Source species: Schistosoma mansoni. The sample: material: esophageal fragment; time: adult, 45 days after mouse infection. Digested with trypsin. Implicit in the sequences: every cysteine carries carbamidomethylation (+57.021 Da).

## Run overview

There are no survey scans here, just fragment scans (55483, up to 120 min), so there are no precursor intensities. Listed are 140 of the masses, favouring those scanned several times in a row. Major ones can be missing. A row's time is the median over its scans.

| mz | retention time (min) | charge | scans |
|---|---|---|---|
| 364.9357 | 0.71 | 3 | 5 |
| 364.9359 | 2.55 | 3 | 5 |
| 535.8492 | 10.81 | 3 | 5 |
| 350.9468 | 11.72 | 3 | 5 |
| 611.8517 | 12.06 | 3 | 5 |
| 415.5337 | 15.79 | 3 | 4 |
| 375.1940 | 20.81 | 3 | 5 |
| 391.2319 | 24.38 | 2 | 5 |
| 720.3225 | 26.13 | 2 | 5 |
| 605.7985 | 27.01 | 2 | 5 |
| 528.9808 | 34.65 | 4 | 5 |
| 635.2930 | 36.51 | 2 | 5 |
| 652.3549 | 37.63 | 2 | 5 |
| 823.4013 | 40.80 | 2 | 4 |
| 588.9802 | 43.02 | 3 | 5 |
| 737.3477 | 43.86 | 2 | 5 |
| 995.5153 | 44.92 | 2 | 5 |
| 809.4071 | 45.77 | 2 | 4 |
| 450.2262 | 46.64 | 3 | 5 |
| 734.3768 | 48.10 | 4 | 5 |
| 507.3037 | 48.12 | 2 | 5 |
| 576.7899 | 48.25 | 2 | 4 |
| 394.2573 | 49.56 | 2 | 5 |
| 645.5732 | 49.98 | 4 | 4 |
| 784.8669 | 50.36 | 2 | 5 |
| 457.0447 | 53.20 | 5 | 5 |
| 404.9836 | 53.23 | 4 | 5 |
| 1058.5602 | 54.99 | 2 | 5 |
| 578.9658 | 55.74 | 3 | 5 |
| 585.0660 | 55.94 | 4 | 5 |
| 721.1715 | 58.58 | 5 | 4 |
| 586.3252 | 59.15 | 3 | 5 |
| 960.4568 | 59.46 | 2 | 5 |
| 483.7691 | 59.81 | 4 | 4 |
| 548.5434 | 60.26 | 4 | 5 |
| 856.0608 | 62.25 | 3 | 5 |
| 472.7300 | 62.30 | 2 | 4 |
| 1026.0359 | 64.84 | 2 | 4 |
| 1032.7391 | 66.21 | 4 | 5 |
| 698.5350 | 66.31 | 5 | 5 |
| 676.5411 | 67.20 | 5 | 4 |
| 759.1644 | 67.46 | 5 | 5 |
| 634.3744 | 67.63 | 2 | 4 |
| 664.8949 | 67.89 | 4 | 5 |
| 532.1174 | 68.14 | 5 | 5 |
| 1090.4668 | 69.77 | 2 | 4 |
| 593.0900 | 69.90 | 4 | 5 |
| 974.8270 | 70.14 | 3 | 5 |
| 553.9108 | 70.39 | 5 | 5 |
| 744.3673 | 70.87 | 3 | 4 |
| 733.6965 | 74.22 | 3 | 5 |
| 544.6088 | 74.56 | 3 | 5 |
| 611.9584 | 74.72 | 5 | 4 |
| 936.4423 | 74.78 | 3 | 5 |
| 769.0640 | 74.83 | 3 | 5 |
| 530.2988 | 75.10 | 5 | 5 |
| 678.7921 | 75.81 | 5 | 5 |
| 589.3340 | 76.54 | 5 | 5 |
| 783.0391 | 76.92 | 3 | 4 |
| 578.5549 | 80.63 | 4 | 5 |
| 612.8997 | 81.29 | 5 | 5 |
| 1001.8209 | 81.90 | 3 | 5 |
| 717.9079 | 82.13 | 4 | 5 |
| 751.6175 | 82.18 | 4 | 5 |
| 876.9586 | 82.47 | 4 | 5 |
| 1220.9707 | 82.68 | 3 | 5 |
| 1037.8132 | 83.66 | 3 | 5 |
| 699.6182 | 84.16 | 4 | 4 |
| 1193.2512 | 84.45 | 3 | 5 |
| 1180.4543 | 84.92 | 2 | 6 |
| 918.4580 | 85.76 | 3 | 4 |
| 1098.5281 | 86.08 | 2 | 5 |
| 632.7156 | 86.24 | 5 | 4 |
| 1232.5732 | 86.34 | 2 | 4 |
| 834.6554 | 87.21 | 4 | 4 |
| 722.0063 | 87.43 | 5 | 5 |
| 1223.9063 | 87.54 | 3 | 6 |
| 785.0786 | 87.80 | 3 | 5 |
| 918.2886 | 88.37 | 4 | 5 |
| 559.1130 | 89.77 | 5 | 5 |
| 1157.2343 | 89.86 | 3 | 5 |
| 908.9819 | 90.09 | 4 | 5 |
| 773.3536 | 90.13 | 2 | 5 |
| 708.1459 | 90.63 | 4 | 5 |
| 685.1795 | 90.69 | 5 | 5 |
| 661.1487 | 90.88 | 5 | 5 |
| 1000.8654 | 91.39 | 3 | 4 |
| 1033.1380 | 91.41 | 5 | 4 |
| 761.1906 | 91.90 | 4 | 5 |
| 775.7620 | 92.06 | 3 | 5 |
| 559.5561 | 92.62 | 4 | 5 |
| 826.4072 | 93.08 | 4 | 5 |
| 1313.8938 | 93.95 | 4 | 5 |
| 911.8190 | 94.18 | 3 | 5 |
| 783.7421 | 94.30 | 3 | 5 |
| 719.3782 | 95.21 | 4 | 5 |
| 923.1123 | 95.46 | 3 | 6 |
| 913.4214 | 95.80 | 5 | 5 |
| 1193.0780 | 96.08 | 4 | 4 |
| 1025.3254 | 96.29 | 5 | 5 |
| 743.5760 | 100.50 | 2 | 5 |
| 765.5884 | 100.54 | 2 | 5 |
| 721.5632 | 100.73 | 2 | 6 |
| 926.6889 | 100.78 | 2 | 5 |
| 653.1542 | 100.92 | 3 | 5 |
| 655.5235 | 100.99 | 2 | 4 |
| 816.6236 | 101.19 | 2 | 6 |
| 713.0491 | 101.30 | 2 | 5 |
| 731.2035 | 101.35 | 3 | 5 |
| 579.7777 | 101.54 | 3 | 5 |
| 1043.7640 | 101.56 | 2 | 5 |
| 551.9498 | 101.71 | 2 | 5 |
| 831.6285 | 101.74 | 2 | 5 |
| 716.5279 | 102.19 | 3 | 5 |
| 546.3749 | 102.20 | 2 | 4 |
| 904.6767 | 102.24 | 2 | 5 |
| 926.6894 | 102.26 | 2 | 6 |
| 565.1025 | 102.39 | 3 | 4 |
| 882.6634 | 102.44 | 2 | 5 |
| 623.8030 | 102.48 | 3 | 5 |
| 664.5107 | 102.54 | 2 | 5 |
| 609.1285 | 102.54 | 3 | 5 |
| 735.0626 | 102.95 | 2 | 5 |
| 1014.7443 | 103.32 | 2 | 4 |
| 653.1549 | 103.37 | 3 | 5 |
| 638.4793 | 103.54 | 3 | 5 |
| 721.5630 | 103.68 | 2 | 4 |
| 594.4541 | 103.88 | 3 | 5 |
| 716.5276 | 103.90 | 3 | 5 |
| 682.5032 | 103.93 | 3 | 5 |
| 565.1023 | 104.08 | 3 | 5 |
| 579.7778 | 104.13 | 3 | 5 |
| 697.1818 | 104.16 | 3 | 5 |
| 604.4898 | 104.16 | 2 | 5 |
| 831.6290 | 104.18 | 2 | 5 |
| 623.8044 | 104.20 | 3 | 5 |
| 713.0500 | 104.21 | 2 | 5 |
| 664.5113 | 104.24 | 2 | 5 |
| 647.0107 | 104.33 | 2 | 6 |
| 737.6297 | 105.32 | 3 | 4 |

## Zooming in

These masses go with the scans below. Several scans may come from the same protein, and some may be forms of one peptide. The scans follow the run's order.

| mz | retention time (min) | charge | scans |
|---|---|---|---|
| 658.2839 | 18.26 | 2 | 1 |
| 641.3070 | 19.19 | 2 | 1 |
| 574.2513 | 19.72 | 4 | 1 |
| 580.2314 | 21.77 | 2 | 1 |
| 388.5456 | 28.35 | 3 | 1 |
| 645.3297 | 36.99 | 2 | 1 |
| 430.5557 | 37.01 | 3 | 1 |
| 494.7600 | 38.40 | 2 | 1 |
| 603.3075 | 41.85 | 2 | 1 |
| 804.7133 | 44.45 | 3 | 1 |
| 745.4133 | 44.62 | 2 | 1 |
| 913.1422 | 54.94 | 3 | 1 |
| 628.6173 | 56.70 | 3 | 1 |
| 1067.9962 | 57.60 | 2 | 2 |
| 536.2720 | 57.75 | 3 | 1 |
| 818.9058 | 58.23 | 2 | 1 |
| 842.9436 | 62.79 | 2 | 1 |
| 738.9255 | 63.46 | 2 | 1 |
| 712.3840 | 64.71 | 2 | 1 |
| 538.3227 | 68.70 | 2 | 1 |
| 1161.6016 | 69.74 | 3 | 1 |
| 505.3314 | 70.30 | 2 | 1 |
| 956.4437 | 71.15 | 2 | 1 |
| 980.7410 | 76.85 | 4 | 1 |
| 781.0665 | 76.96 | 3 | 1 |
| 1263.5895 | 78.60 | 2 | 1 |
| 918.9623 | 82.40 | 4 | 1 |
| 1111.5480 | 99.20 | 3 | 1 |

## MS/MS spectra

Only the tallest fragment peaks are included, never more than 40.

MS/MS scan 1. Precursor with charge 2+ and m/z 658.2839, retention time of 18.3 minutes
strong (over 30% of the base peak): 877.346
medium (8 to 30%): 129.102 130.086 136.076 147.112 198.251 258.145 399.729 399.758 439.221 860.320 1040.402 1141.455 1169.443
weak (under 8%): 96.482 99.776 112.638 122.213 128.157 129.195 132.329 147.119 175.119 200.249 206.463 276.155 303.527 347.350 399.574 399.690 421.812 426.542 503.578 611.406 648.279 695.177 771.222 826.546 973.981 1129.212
Fragment annotation:
y(1) 147.112
y(2) 276.155
y(3) 439.221
b(6) 648.279
b(8) 877.346
b(9) 1040.402
b(10) 1169.443
y(1)-H2O 129.102
y(1)-NH3 130.086
y(2)-H2O 258.145
y(10)-H2O 1141.455
b(8)-NH3 860.320
Imm-Y 136.076
Top candidate: RSGMSENDYEK
Probability: 90%
Protein: Putative tropinone reductase (G4VFX0)

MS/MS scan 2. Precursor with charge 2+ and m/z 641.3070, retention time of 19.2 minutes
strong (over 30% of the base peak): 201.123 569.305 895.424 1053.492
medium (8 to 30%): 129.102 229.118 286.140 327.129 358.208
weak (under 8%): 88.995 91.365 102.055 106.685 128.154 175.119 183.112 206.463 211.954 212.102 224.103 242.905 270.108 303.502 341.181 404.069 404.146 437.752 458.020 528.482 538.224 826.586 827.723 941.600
Fragment annotation:
y(3) 358.208
y(5) 569.305
y(8) 895.424
y(10) 1053.492
b(2) 229.118
b(3) 286.140
y(1)-H2O 129.102
y(3)-NH3 341.181
a(2) 201.123
PN internal 212.102
PND internal 327.129
PNDPN internal 538.224
Imm-E 102.055
Top candidate: VEGTPNDPNPNK
Probability: 90%
Protein: Putative mannose-1-phosphate guanyltransferase (G4V8W3)

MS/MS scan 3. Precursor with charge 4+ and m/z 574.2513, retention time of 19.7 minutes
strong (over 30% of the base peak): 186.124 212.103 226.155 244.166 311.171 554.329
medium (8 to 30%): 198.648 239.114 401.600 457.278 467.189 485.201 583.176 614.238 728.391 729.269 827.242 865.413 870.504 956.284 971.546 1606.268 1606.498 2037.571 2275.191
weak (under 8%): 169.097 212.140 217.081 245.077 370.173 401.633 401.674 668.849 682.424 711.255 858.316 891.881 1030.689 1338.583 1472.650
Fragment annotation: none made
Top candidate: no confident match

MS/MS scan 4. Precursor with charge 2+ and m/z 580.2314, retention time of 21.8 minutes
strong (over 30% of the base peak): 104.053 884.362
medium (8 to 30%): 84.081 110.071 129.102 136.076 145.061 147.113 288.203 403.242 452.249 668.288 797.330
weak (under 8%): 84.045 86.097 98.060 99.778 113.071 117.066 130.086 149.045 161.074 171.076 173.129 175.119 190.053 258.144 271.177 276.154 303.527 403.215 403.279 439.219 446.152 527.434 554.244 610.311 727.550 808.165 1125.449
Against scan 1, the neutral mass is about 156.11 Da lighter. The peaks in common include scan 1's y(1), y(2) and y(3).
Fragment annotation:
y(1) 147.113
y(2) 276.154
y(3) 439.219
y(4) 554.244
y(5) 668.288
y(6) 797.330
y(7) 884.362
b(2) 145.061
y(1)-H2O 129.102
y(1)-NH3 130.086
y(2)-H2O 258.144
a(2) 117.066
SEND internal 446.152
Imm-E-H2O 84.045
Imm-K-NH3 84.081
Imm-M 104.053
Imm-Y 136.076
Top candidate: SGMSENDYEK
Probability: 99%
Protein: Putative tropinone reductase (G4VFX0)

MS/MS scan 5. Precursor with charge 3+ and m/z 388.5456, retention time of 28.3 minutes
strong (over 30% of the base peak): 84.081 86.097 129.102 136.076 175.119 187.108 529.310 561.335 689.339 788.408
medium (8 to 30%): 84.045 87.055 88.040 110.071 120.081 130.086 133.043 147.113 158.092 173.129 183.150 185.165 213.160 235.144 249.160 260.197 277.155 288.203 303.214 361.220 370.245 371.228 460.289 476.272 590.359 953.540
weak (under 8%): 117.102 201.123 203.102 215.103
Fragment annotation:
y(1) 175.119
y(2) 303.214
y(4) 529.310
y(5) 689.339
y(6) 788.408
y(1)-NH3 158.092
a(2) 235.144
IV-CO internal 185.165
IV internal 213.160
YI-CO internal 249.160
YI internal 277.155
Imm-E-H2O 84.045
Imm-K-NH3 84.081
Imm-L/I 86.097
Imm-C(cam) 133.043
Imm-Y 136.076
Top candidate: VYIVCPEKR
Probability: 99%
Protein: Putative integrin alpha-ps (A0A3Q0KSP5)

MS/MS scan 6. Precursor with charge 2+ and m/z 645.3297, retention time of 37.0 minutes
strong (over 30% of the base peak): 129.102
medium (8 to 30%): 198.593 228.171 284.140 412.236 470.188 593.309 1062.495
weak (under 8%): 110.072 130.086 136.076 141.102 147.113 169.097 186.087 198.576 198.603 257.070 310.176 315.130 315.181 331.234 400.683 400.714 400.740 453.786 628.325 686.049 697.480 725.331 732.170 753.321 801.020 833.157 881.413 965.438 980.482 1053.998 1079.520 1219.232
Fragment annotation:
y(2) 310.176
y(4) 593.309
y(8) 965.438
y(9) 1062.495
b(2) 228.171
b(9) 980.482
PWK internal 412.236
PAGED internal 470.188
Imm-Y 136.076
Top candidate: KVPAGEDPWKY
Probability: 90%
Protein: Uncharacterized protein (A0AA82N862)

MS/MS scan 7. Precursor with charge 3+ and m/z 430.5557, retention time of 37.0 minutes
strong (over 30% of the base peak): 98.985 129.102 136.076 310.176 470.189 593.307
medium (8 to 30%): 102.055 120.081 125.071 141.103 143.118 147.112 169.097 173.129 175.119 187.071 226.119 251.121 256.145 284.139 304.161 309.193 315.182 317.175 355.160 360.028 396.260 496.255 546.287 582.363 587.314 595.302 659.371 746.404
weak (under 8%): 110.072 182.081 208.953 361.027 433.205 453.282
Fragment annotation:
y(1) 182.081
y(2) 310.176
y(3) 496.255
y(4) 593.307
b(4) 396.260
b(5) 453.282
PAG internal 226.119
PAGE internal 355.160
PAGED internal 470.189
Imm-E 102.055
Imm-Y 136.076
Top candidate: KVPAGEDPWKY
Probability: 99%
Protein: Uncharacterized protein (A0AA82N862)
Probably co-isolated: LSIIEER [z=2] - y(1) 175.119, y(2) 304.161, y(3) 433.205, y(4) 546.287, y(5) 659.371, y(6) 746.404

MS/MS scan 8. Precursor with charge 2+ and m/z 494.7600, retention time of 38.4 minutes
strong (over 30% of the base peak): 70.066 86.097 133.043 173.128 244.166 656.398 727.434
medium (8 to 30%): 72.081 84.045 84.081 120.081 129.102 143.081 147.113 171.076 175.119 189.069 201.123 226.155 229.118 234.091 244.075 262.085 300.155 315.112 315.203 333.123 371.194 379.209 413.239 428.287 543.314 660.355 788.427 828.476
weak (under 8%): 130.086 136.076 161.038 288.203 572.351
Fragment annotation:
y(1) 147.113
y(2) 244.166
y(3) 315.203
y(4) 428.287
y(5) 543.314
y(6) 656.398
y(7) 727.434
y(8) 828.476
b(2) 262.085
b(3) 333.123
y(1)-H2O 129.102
y(1)-NH3 130.086
y(2)-H2O 226.155
b(2)-H2O 244.075
b(3)-H2O 315.112
a(1) 133.043
a(2) 234.091
LD-CO internal 201.123
LD internal 229.118
ALD internal 300.155
ALDL internal 413.239
Imm-P 70.066
Imm-K-NH3 84.081
Imm-L/I 86.097
Top candidate: CTALDLAPK
Probability: 99%
Protein: Putative tropinone reductase (G4VFX0)

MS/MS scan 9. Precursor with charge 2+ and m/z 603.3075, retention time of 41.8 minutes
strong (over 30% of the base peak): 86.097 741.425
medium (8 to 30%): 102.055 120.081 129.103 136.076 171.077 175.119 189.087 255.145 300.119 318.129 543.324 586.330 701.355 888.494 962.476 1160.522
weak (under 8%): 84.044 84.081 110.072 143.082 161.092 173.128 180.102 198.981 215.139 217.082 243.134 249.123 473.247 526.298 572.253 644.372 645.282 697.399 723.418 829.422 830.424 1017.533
Fragment annotation:
y(1) 175.119
y(5) 543.324
y(6) 644.372
y(7) 741.425
y(8) 888.494
y(9) 1017.533
b(2) 189.087
b(3) 318.129
y(5)-NH3 526.298
y(7)-H2O 723.418
b(2)-H2O 171.077
b(3)-H2O 300.119
b(6)-H2O 645.282
a(2) 161.092
IT internal 215.139
SE internal 217.082
Imm-E-H2O 84.044
Imm-L/I 86.097
Imm-E 102.055
Imm-F 120.081
Top candidate: TSEFPTPGITR
Probability: 90%
Protein: LIM zinc-binding domain-containing protein (A0A5K4ESK2)

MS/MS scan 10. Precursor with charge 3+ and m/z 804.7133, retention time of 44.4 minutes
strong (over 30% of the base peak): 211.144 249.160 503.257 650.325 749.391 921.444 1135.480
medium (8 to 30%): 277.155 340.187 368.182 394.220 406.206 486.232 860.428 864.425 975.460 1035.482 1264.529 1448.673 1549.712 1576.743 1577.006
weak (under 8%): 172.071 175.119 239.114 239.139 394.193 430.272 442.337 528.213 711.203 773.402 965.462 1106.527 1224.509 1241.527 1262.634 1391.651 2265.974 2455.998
Fragment annotation:
y(1) 175.119
y(4) 406.206
y(5) 503.257
y(6) 650.325
y(7) 749.391
y(8) 864.425
y(9) 921.444
y(10) 1035.482
y(11) 1106.527
y(14) 1391.651
y(15) 1448.673
y(16) 1549.712
b(2) 277.155
y(5)-NH3 486.232
a(2) 249.160
NG internal 172.071
TH internal 239.114
Top candidate: IYFNSTHTGPTSANGDVFPSSGR
Probability: 99%
Protein: LIM zinc-binding domain-containing protein (A0A5K4ESK2)

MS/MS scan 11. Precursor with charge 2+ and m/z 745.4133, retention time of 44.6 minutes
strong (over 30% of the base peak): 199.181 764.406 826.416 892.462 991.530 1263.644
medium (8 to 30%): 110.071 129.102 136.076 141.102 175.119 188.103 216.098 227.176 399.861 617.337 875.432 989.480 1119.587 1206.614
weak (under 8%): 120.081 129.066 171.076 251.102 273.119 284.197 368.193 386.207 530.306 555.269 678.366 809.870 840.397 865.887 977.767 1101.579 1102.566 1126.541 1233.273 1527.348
Fragment annotation:
y(1) 175.119
y(4) 530.306
y(5) 617.337
y(6) 764.406
y(7) 892.462
y(8) 991.530
y(9) 1119.587
y(10) 1206.614
y(11) 1263.644
b(2) 227.176
b(3) 284.197
y(7)-NH3 875.432
y(9)-H2O 1101.579
y(9)-NH3 1102.566
a(2) 199.181
SQ-CO internal 188.103
SQ internal 216.098
GSQ internal 273.119
LGSQ internal 386.207
Imm-F 120.081
Top candidate: ILGSQVQFSQQVR
Probability: 99%
Protein: Putative integrin alpha-ps (A0A3Q0KSP5)

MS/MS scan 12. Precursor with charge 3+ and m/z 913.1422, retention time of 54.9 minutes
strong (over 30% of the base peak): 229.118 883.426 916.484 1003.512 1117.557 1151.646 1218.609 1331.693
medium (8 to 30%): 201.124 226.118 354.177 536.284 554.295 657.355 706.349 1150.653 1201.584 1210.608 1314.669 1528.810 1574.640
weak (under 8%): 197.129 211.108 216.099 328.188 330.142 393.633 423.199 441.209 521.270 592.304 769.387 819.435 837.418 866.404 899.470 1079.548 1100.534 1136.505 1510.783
Fragment annotation:
y(5) 521.270
y(6) 592.304
y(7) 706.349
y(8) 819.435
y(9) 916.484
y(10) 1003.512
y(11) 1117.557
y(12) 1218.609
y(13) 1331.693
b(2) 229.118
b(3) 328.188
b(11) 1210.608
y(9)-NH3 899.470
y(11)-NH3 1100.534
y(12)-NH3 1201.584
y(13)-NH3 1314.669
y(15)-NH3 1510.783
b(2)-H2O 211.108
b(10)-NH3 1079.548
a(2) 201.124
VP internal 197.129
QS internal 216.099
PQ internal 226.118
SQN internal 330.142
PQQ internal 354.177
PQQS internal 441.209
PQQSI internal 554.295
Top candidate: EVVPQQSISQNPVLTNSPLNASTSAR
Probability: 90%
Protein: Jab1/MPN domain metalloenzyme (M67 family) (A0A3Q0KLT6)

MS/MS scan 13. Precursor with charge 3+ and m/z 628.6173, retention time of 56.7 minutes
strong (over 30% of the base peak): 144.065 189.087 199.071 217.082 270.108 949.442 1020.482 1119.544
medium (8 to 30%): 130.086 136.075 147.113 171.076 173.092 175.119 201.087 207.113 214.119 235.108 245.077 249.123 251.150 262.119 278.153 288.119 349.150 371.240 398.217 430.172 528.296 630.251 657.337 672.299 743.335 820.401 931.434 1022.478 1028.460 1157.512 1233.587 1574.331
Fragment annotation:
y(1) 147.113
y(2) 278.153
y(4) 528.296
y(5) 657.337
y(6) 820.401
y(7) 949.442
y(8) 1020.482
y(9) 1119.544
y(10) 1233.587
b(2) 217.082
b(3) 288.119
y(1)-NH3 130.086
y(7)-H2O 931.434
b(2)-H2O 199.071
b(3)-H2O 270.108
a(2) 189.087
TA internal 173.092
AE internal 201.087
SF-CO internal 207.113
NV internal 214.119
SF internal 235.108
HL internal 251.150
FN internal 262.119
SFN internal 349.150
YEH internal 430.172
Imm-Y 136.075
Top candidate: DTAESFNVAEYEHLMK
Probability: 90%
Protein: Putative tropinone reductase (G4VFX0)

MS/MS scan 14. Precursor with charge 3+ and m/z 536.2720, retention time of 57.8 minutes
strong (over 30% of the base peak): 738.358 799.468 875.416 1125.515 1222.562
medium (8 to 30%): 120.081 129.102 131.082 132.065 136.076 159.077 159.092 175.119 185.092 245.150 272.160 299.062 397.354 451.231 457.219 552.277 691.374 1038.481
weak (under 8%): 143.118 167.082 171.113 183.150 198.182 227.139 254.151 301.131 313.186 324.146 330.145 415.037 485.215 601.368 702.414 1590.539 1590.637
Fragment annotation:
y(1) 175.119
y(3) 451.231
y(4) 552.277
y(5) 738.358
y(6) 875.416
y(7) 1038.481
y(8) 1125.515
y(9) 1222.562
b(2) 159.077
b(3) 272.160
b(3)-H2O 254.151
a(2) 131.082
GL-CO internal 143.118
PS-H2O internal 167.082
GL internal 171.113
PS internal 185.092
YH internal 301.131
HW internal 324.146
PSYH internal 485.215
Imm-F 120.081
Imm-Y 136.076
Imm-W 159.092
Top candidate: TGLLPSYHWTFER
Probability: 99%
Protein: Succinate dehydrogenase [ubiquinone] cytochrome b small subunit (G4V6D5)

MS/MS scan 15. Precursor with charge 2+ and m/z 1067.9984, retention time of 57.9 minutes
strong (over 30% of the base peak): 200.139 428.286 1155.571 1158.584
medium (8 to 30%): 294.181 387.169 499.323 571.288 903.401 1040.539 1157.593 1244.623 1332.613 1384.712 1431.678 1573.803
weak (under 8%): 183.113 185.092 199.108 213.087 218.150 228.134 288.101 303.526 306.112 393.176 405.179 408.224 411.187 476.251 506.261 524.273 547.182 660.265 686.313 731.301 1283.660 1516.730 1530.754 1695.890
Fragment annotation: none made
Top candidate: unknown

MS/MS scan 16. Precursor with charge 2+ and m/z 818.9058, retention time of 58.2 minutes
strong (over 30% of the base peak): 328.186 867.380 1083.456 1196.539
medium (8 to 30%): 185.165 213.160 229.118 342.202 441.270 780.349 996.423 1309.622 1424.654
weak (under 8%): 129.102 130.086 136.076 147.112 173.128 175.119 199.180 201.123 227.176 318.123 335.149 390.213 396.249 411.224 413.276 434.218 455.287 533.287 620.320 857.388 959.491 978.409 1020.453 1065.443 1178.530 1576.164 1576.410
Fragment annotation:
y(1) 175.119
y(2) 335.149
y(3) 434.218
y(4) 533.287
y(5) 620.320
y(6) 780.349
y(7) 867.380
y(8) 996.423
y(9) 1083.456
y(10) 1196.539
y(11) 1309.622
y(12) 1424.654
b(2) 213.160
b(3) 328.186
b(4) 441.270
y(2)-NH3 318.123
y(8)-H2O 978.409
y(9)-H2O 1065.443
y(10)-H2O 1178.530
a(2) 185.165
a(4) 413.276
LS-CO internal 173.128
LL-CO internal 199.180
LS internal 201.123
LL internal 227.176
DL internal 229.118
DLL internal 342.202
Top candidate: LVDLLSESCSVVCR
Probability: 99%
Protein: Adenylosuccinate synthetase (Smp_055990, C4QCD2)
Probably co-isolated: RPGDCATVYSDASLAQQELGWK [z=3] - y(1) 147.112, y(3) 390.213, b(8) 857.388, y(8) 959.491, b(9) 1020.453

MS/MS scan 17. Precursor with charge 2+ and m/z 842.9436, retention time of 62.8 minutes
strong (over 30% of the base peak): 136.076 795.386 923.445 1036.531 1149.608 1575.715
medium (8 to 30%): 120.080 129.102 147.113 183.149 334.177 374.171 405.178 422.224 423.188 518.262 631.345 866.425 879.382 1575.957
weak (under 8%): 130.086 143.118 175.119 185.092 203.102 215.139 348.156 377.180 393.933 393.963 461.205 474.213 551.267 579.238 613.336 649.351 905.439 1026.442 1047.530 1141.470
Fragment annotation:
y(1) 147.113
y(4) 422.224
y(5) 551.267
y(7) 795.386
y(8) 866.425
y(9) 923.445
y(10) 1036.531
y(11) 1149.608
b(2) 203.102
b(4) 423.188
b(6) 649.351
y(1)-H2O 129.102
y(1)-NH3 130.086
y(9)-H2O 905.439
b(2)-H2O 185.092
b(3)-H2O 348.156
b(4)-H2O 405.178
b(5)-H2O 518.262
b(6)-H2O 631.345
YGI internal 334.177
PFE internal 374.171
PFES internal 461.205
Imm-F 120.080
Imm-Y 136.076
Top candidate: TTYGILIGAPFESSTK
Probability: 99%
Protein: Putative integrin alpha-ps (A0A3Q0KSP5)

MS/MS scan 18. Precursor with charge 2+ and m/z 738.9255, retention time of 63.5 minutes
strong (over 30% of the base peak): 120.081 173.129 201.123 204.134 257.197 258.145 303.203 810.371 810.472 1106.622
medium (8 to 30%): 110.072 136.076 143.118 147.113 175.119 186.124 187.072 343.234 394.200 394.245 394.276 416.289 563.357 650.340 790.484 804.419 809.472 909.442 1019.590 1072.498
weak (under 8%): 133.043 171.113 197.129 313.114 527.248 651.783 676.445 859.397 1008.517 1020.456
Fragment annotation:
y(1) 147.113
y(2) 204.134
y(3) 303.203
y(4) 416.289
y(5) 563.357
y(6) 676.445
y(7) 790.484
y(9) 1019.590
y(10) 1106.622
b(2) 201.123
b(3) 258.145
y(2)-H2O 186.124
a(2) 173.129
LG-CO internal 143.118
LG internal 171.113
Imm-F 120.081
Top candidate: SLGLSTQNIFLVGK
Probability: 99%
Protein: DDHD domain-containing protein (A0A5K4FA65)

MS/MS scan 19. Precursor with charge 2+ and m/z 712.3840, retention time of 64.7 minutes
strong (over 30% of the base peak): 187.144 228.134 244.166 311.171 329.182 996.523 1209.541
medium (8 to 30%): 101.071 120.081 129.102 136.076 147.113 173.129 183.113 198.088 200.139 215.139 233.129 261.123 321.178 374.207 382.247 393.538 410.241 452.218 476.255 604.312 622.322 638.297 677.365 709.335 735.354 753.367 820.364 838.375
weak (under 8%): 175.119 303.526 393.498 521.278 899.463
Fragment annotation:
y(1) 147.113
y(2) 244.166
y(4) 476.255
y(7) 899.463
y(8) 996.523
b(2) 228.134
b(3) 329.182
y(1)-H2O 129.102
b(3)-H2O 311.171
b(4)-H2O 410.241
a(2) 200.139
PY-CO internal 233.129
PY internal 261.123
PYL internal 374.207
PYLF internal 521.278
PYLFT internal 622.322
PYLFTM internal 753.367
Imm-F 120.081
Imm-Y 136.076
Top candidate: LNTVPYLFTMPK
Probability: 99%
Protein: Putative integrin alpha-ps (A0A3Q0KSP5)
Probably co-isolated: TIEEIEAWMSSK [z=2] - b(2) 215.139, y(3) 321.178, y(4) 452.218, y(5) 638.297, y(6) 709.335, y(7) 838.375, y(10) 1209.541

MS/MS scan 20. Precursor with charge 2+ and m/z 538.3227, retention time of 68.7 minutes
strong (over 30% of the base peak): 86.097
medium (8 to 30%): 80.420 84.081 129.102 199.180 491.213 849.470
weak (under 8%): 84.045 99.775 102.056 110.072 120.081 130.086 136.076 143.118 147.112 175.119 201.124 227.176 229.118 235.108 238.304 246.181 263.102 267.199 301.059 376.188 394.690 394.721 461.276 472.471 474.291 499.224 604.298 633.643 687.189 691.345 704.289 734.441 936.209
Fragment annotation:
y(1) 147.112
y(2) 246.181
y(4) 474.291
y(6) 734.441
y(7) 849.470
b(2) 227.176
y(1)-H2O 129.102
y(1)-NH3 130.086
a(2) 199.180
ID-CO internal 201.124
ID internal 229.118
DF-CO internal 235.108
DF internal 263.102
IDF internal 376.188
DFID internal 491.213
Imm-K-NH3 84.081
Imm-L/I 86.097
Imm-F 120.081
Top candidate: IIDFIDIVK
Probability: 99%
Protein: DDHD domain-containing protein (A0A5K4FA65)

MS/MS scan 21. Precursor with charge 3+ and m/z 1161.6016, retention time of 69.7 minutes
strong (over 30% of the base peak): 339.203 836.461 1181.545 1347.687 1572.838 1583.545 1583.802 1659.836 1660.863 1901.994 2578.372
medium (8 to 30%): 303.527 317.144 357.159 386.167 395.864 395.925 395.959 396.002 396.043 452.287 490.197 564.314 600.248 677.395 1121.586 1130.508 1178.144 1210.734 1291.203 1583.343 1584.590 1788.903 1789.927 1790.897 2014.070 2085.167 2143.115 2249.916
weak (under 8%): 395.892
Fragment annotation:
y(8) 836.461
y(11) 1121.586
y(13) 1347.687
y(15) 1572.838
y(16) 1659.836
y(17) 1788.903
y(18) 1901.994
y(20) 2143.115
y(24) 2578.372
b(10) 1130.508
TSQ internal 317.144
QPL internal 339.203
PLQI internal 452.287
CTLD internal 490.197
PQPLQ internal 564.314
PQPLQI internal 677.395
Top candidate: VTSQCTLDPQPLQIIESPKPEIGDSFGIGLSR
Probability: 90%
Protein: Putative integrin alpha-ps (A0A3Q0KSP5)

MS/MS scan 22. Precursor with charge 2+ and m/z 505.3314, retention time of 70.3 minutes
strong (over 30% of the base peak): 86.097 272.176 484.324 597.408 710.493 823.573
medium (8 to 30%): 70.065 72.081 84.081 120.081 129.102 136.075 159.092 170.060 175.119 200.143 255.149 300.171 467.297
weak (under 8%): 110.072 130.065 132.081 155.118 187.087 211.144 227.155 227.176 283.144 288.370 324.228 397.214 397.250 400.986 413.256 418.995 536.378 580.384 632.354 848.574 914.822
Fragment annotation:
y(1) 175.119
y(4) 484.324
y(5) 597.408
y(6) 710.493
y(7) 823.573
b(2) 300.171
b(3) 413.256
y(4)-NH3 467.297
y(5)-NH3 580.384
a(2) 272.176
LP internal 211.144
LI internal 227.176
ILP internal 324.228
Imm-P 70.065
Imm-V 72.081
Imm-L/I 86.097
Imm-W 159.092
Top candidate: WLILPIVR
Probability: 99%
Protein: Acetyltransferase-related (G4VTW0)

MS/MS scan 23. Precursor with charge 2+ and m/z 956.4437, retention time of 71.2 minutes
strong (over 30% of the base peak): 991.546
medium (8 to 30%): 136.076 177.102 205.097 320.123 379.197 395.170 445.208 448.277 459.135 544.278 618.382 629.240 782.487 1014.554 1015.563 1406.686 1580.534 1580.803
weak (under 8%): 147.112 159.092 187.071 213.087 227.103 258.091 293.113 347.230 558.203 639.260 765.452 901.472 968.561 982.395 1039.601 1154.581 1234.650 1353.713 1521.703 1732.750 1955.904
Fragment annotation:
y(1) 147.112
y(3) 347.230
y(4) 448.277
y(6) 618.382
y(7) 765.452
y(9) 991.546
y(11) 1234.650
y(13) 1406.686
b(2) 205.097
b(3) 320.123
a(2) 177.102
DA internal 187.071
PE internal 227.103
PEFA internal 445.208
PEFAV internal 544.278
Imm-W 159.092
Top candidate: GFDADGDGWPEFAVTSLK
Probability: 99%
Protein: Putative integrin alpha-ps (A0A3Q0KSP5)

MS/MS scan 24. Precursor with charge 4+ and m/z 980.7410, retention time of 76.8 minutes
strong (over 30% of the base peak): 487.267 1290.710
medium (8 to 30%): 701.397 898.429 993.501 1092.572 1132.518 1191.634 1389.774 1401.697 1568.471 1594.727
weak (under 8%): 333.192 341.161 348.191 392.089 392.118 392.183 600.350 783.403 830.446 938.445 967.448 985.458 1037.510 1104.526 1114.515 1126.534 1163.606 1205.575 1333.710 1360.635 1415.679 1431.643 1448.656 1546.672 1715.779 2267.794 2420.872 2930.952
Fragment annotation:
y(2) 333.192
y(4) 487.267
y(5) 600.350
y(6) 701.397
y(7) 830.446
y(8) 993.501
y(9) 1092.572
y(10) 1191.634
y(11) 1290.710
y(12) 1389.774
y(21)++ 1163.606
b(3) 348.191
b(10) 1132.518
b(12) 1360.635
b(14) 1594.727
b(10)-H2O 1114.515
a(10) 1104.526
PGW internal 341.161
YID internal 392.183
Top candidate: AYIDPETGRELDSFPSDSSVLNHVVVVYETLPGWK
Probability: 90%
Protein: Adenylosuccinate synthetase (Smp_055990, C4QCD2)

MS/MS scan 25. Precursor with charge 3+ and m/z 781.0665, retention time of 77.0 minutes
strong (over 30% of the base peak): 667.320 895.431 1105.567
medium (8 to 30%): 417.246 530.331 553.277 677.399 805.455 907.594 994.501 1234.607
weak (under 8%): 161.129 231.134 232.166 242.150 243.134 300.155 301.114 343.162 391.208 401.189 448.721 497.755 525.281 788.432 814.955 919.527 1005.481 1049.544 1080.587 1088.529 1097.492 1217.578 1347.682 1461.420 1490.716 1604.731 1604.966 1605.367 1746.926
Fragment annotation: none made
Top candidate: none found

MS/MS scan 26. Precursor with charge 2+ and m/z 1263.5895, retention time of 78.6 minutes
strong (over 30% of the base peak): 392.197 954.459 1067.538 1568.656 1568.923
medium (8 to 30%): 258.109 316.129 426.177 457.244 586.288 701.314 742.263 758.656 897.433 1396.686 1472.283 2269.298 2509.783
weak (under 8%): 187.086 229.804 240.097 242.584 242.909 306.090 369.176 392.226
Fragment annotation:
y(3) 457.244
y(4) 586.288
y(5) 701.314
y(7) 897.433
y(8) 954.459
y(9) 1067.538
y(12) 1396.686
b(2) 258.109
b(2)-H2O 240.097
b(3)-H2O 426.177
WE internal 316.129
GPVD internal 369.176
Top candidate: EQWETENNVESILGPVDEYFK
Probability: 90%
Protein: Jab1/MPN domain metalloenzyme (M67 family) (A0A3Q0KLT6)

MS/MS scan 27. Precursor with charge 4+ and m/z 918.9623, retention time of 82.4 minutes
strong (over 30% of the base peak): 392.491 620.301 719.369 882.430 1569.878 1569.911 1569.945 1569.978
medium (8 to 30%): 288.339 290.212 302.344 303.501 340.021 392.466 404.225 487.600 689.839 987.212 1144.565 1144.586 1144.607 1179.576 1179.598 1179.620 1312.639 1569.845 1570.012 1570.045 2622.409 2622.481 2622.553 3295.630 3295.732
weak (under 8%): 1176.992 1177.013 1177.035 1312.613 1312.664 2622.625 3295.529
Fragment annotation:
y(4) 404.225
y(6) 620.301
y(7) 719.369
y(8) 882.430
y(11) 1179.598
Top candidate: IIDFIDIVKDSITGSDYKPEEDPSIYVSEATGR
Probability: 60%
Could also be: other 40%
Protein: DDHD domain-containing protein (A0A5K4FA65), if the peptide is right

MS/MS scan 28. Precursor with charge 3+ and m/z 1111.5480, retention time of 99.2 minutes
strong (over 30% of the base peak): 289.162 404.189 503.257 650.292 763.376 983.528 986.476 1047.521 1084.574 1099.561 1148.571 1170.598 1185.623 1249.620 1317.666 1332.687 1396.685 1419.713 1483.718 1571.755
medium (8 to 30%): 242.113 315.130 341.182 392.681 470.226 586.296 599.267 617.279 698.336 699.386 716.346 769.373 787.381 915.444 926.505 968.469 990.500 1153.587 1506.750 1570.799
Fragment annotation:
y(3) 289.162
y(4) 404.189
y(5) 503.257
y(6) 650.292
y(7) 763.376
y(9) 990.500
y(10) 1047.521
y(11) 1148.571
y(12) 1249.620
y(13) 1396.685
y(14) 1483.718
b(6) 617.279
b(7) 716.346
b(8) 787.381
b(9) 915.444
b(10) 986.476
b(11) 1099.561
b(12) 1170.598
b(13) 1317.666
y(6)-CH4SO 586.296
y(9)-CH4SO 926.505
y(10)-CH4SO 983.528
y(11)-CH4SO 1084.574
y(12)-CH4SO 1185.623
y(13)-CH4SO 1332.687
y(14)-CH4SO 1419.713
y(15)-CH4SO 1506.750
b(3)-H2O 242.113
b(4)-H2O 341.182
b(5)-H2O 470.226
b(6)-H2O 599.267
b(7)-H2O 698.336
b(8)-H2O 769.373
b(10)-H2O 968.469
Top candidate: TGTVEEVAQAIAFLSSSASSFTTGNLLM[Oxidation]VDGGR
Probability: 99%
Protein: Putative tropinone reductase (G4VFX0)

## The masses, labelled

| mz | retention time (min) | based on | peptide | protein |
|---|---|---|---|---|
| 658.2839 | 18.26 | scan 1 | RSGMSENDYEK | Putative tropinone reductase (G4VFX0) |
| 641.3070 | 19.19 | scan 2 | VEGTPNDPNPNK | Putative mannose-1-phosphate guanyltransferase (G4V8W3) |
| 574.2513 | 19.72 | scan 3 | unknown | - |
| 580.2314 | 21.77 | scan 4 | SGMSENDYEK | Putative tropinone reductase (G4VFX0) |
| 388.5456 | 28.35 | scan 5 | VYIVCPEKR | Putative integrin alpha-ps (A0A3Q0KSP5) |
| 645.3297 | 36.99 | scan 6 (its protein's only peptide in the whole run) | KVPAGEDPWKY | Uncharacterized protein (A0AA82N862) (rests on one peptide) |
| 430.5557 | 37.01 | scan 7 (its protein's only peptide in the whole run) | KVPAGEDPWKY | Uncharacterized protein (A0AA82N862) (rests on one peptide) |
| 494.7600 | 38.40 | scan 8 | CTALDLAPK | Putative tropinone reductase (G4VFX0) |
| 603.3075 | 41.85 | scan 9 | TSEFPTPGITR | LIM zinc-binding domain-containing protein (A0A5K4ESK2) |
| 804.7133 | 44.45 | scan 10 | IYFNSTHTGPTSANGDVFPSSGR | LIM zinc-binding domain-containing protein (A0A5K4ESK2) |
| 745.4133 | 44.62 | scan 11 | ILGSQVQFSQQVR | Putative integrin alpha-ps (A0A3Q0KSP5) |
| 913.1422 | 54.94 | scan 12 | EVVPQQSISQNPVLTNSPLNASTSAR | Jab1/MPN domain metalloenzyme (M67 family) (A0A3Q0KLT6) |
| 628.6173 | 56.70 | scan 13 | DTAESFNVAEYEHLMK | Putative tropinone reductase (G4VFX0) |
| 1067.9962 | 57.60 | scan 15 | unknown | - |
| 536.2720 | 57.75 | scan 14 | TGLLPSYHWTFER | Succinate dehydrogenase [ubiquinone] cytochrome b small subunit (G4V6D5) |
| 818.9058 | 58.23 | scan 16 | LVDLLSESCSVVCR | Smp_055990 |
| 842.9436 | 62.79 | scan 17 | TTYGILIGAPFESSTK | Putative integrin alpha-ps (A0A3Q0KSP5) |
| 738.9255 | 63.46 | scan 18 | SLGLSTQNIFLVGK | DDHD domain-containing protein (A0A5K4FA65) |
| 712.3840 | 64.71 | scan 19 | LNTVPYLFTMPK | Putative integrin alpha-ps (A0A3Q0KSP5) |
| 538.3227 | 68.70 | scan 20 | IIDFIDIVK | DDHD domain-containing protein (A0A5K4FA65) |
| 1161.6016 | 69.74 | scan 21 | VTSQCTLDPQPLQIIESPKPEIGDSFGIGLSR | Putative integrin alpha-ps (A0A3Q0KSP5) |
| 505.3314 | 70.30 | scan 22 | WLILPIVR | Acetyltransferase-related (G4VTW0) |
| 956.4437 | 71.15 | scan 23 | GFDADGDGWPEFAVTSLK | Putative integrin alpha-ps (A0A3Q0KSP5) |
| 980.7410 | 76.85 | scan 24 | AYIDPETGRELDSFPSDSSVLNHVVVVYETLPGWK | Smp_055990 |
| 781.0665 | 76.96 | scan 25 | unknown | - |
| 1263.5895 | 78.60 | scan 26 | EQWETENNVESILGPVDEYFK | Jab1/MPN domain metalloenzyme (M67 family) (A0A3Q0KLT6) |
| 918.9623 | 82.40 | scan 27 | IIDFIDIVKDSITGSDYKPEEDPSIYVSEATGR (uncertain) | DDHD domain-containing protein (A0A5K4FA65), if the peptide is right |
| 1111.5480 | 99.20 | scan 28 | TGTVEEVAQAIAFLSSSASSFTTGNLLM[Oxidation]VDGGR | Putative tropinone reductase (G4VFX0) |

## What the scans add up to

- Scans 1, 4, 8, 13 and 28: 5 peptides of Putative tropinone reductase (G4VFX0). These scans cover residues 106-121, 176-184, 203-213 and 227-259 of its 265 residues.
- Scans 5, 11, 17, 19, 21 and 23: 6 peptides of Putative integrin alpha-ps (A0A3Q0KSP5). These scans cover residues 316-328, 429-444, 453-461 and 531-592 of its 1535 residues.
- Scans 9 and 10: 2 peptides of LIM zinc-binding domain-containing protein (A0A5K4ESK2). These scans cover residues 589-611 and 707-717 of its 730 residues.
- Scans 12 and 26: 2 peptides of Jab1/MPN domain metalloenzyme (M67 family) (A0A3Q0KLT6). These scans cover residues 6-52 of its 347 residues.
- Scans 16 and 24: 2 peptides of Adenylosuccinate synthetase (Smp_055990, C4QCD2). These scans cover residues 25-38 and 344-378 of its 426 residues.
- Scans 18 and 20: 2 peptides of DDHD domain-containing protein (A0A5K4FA65). These scans cover residues 137-145 and 1207-1220 of its 1310 residues. Scan 27 may belong here too.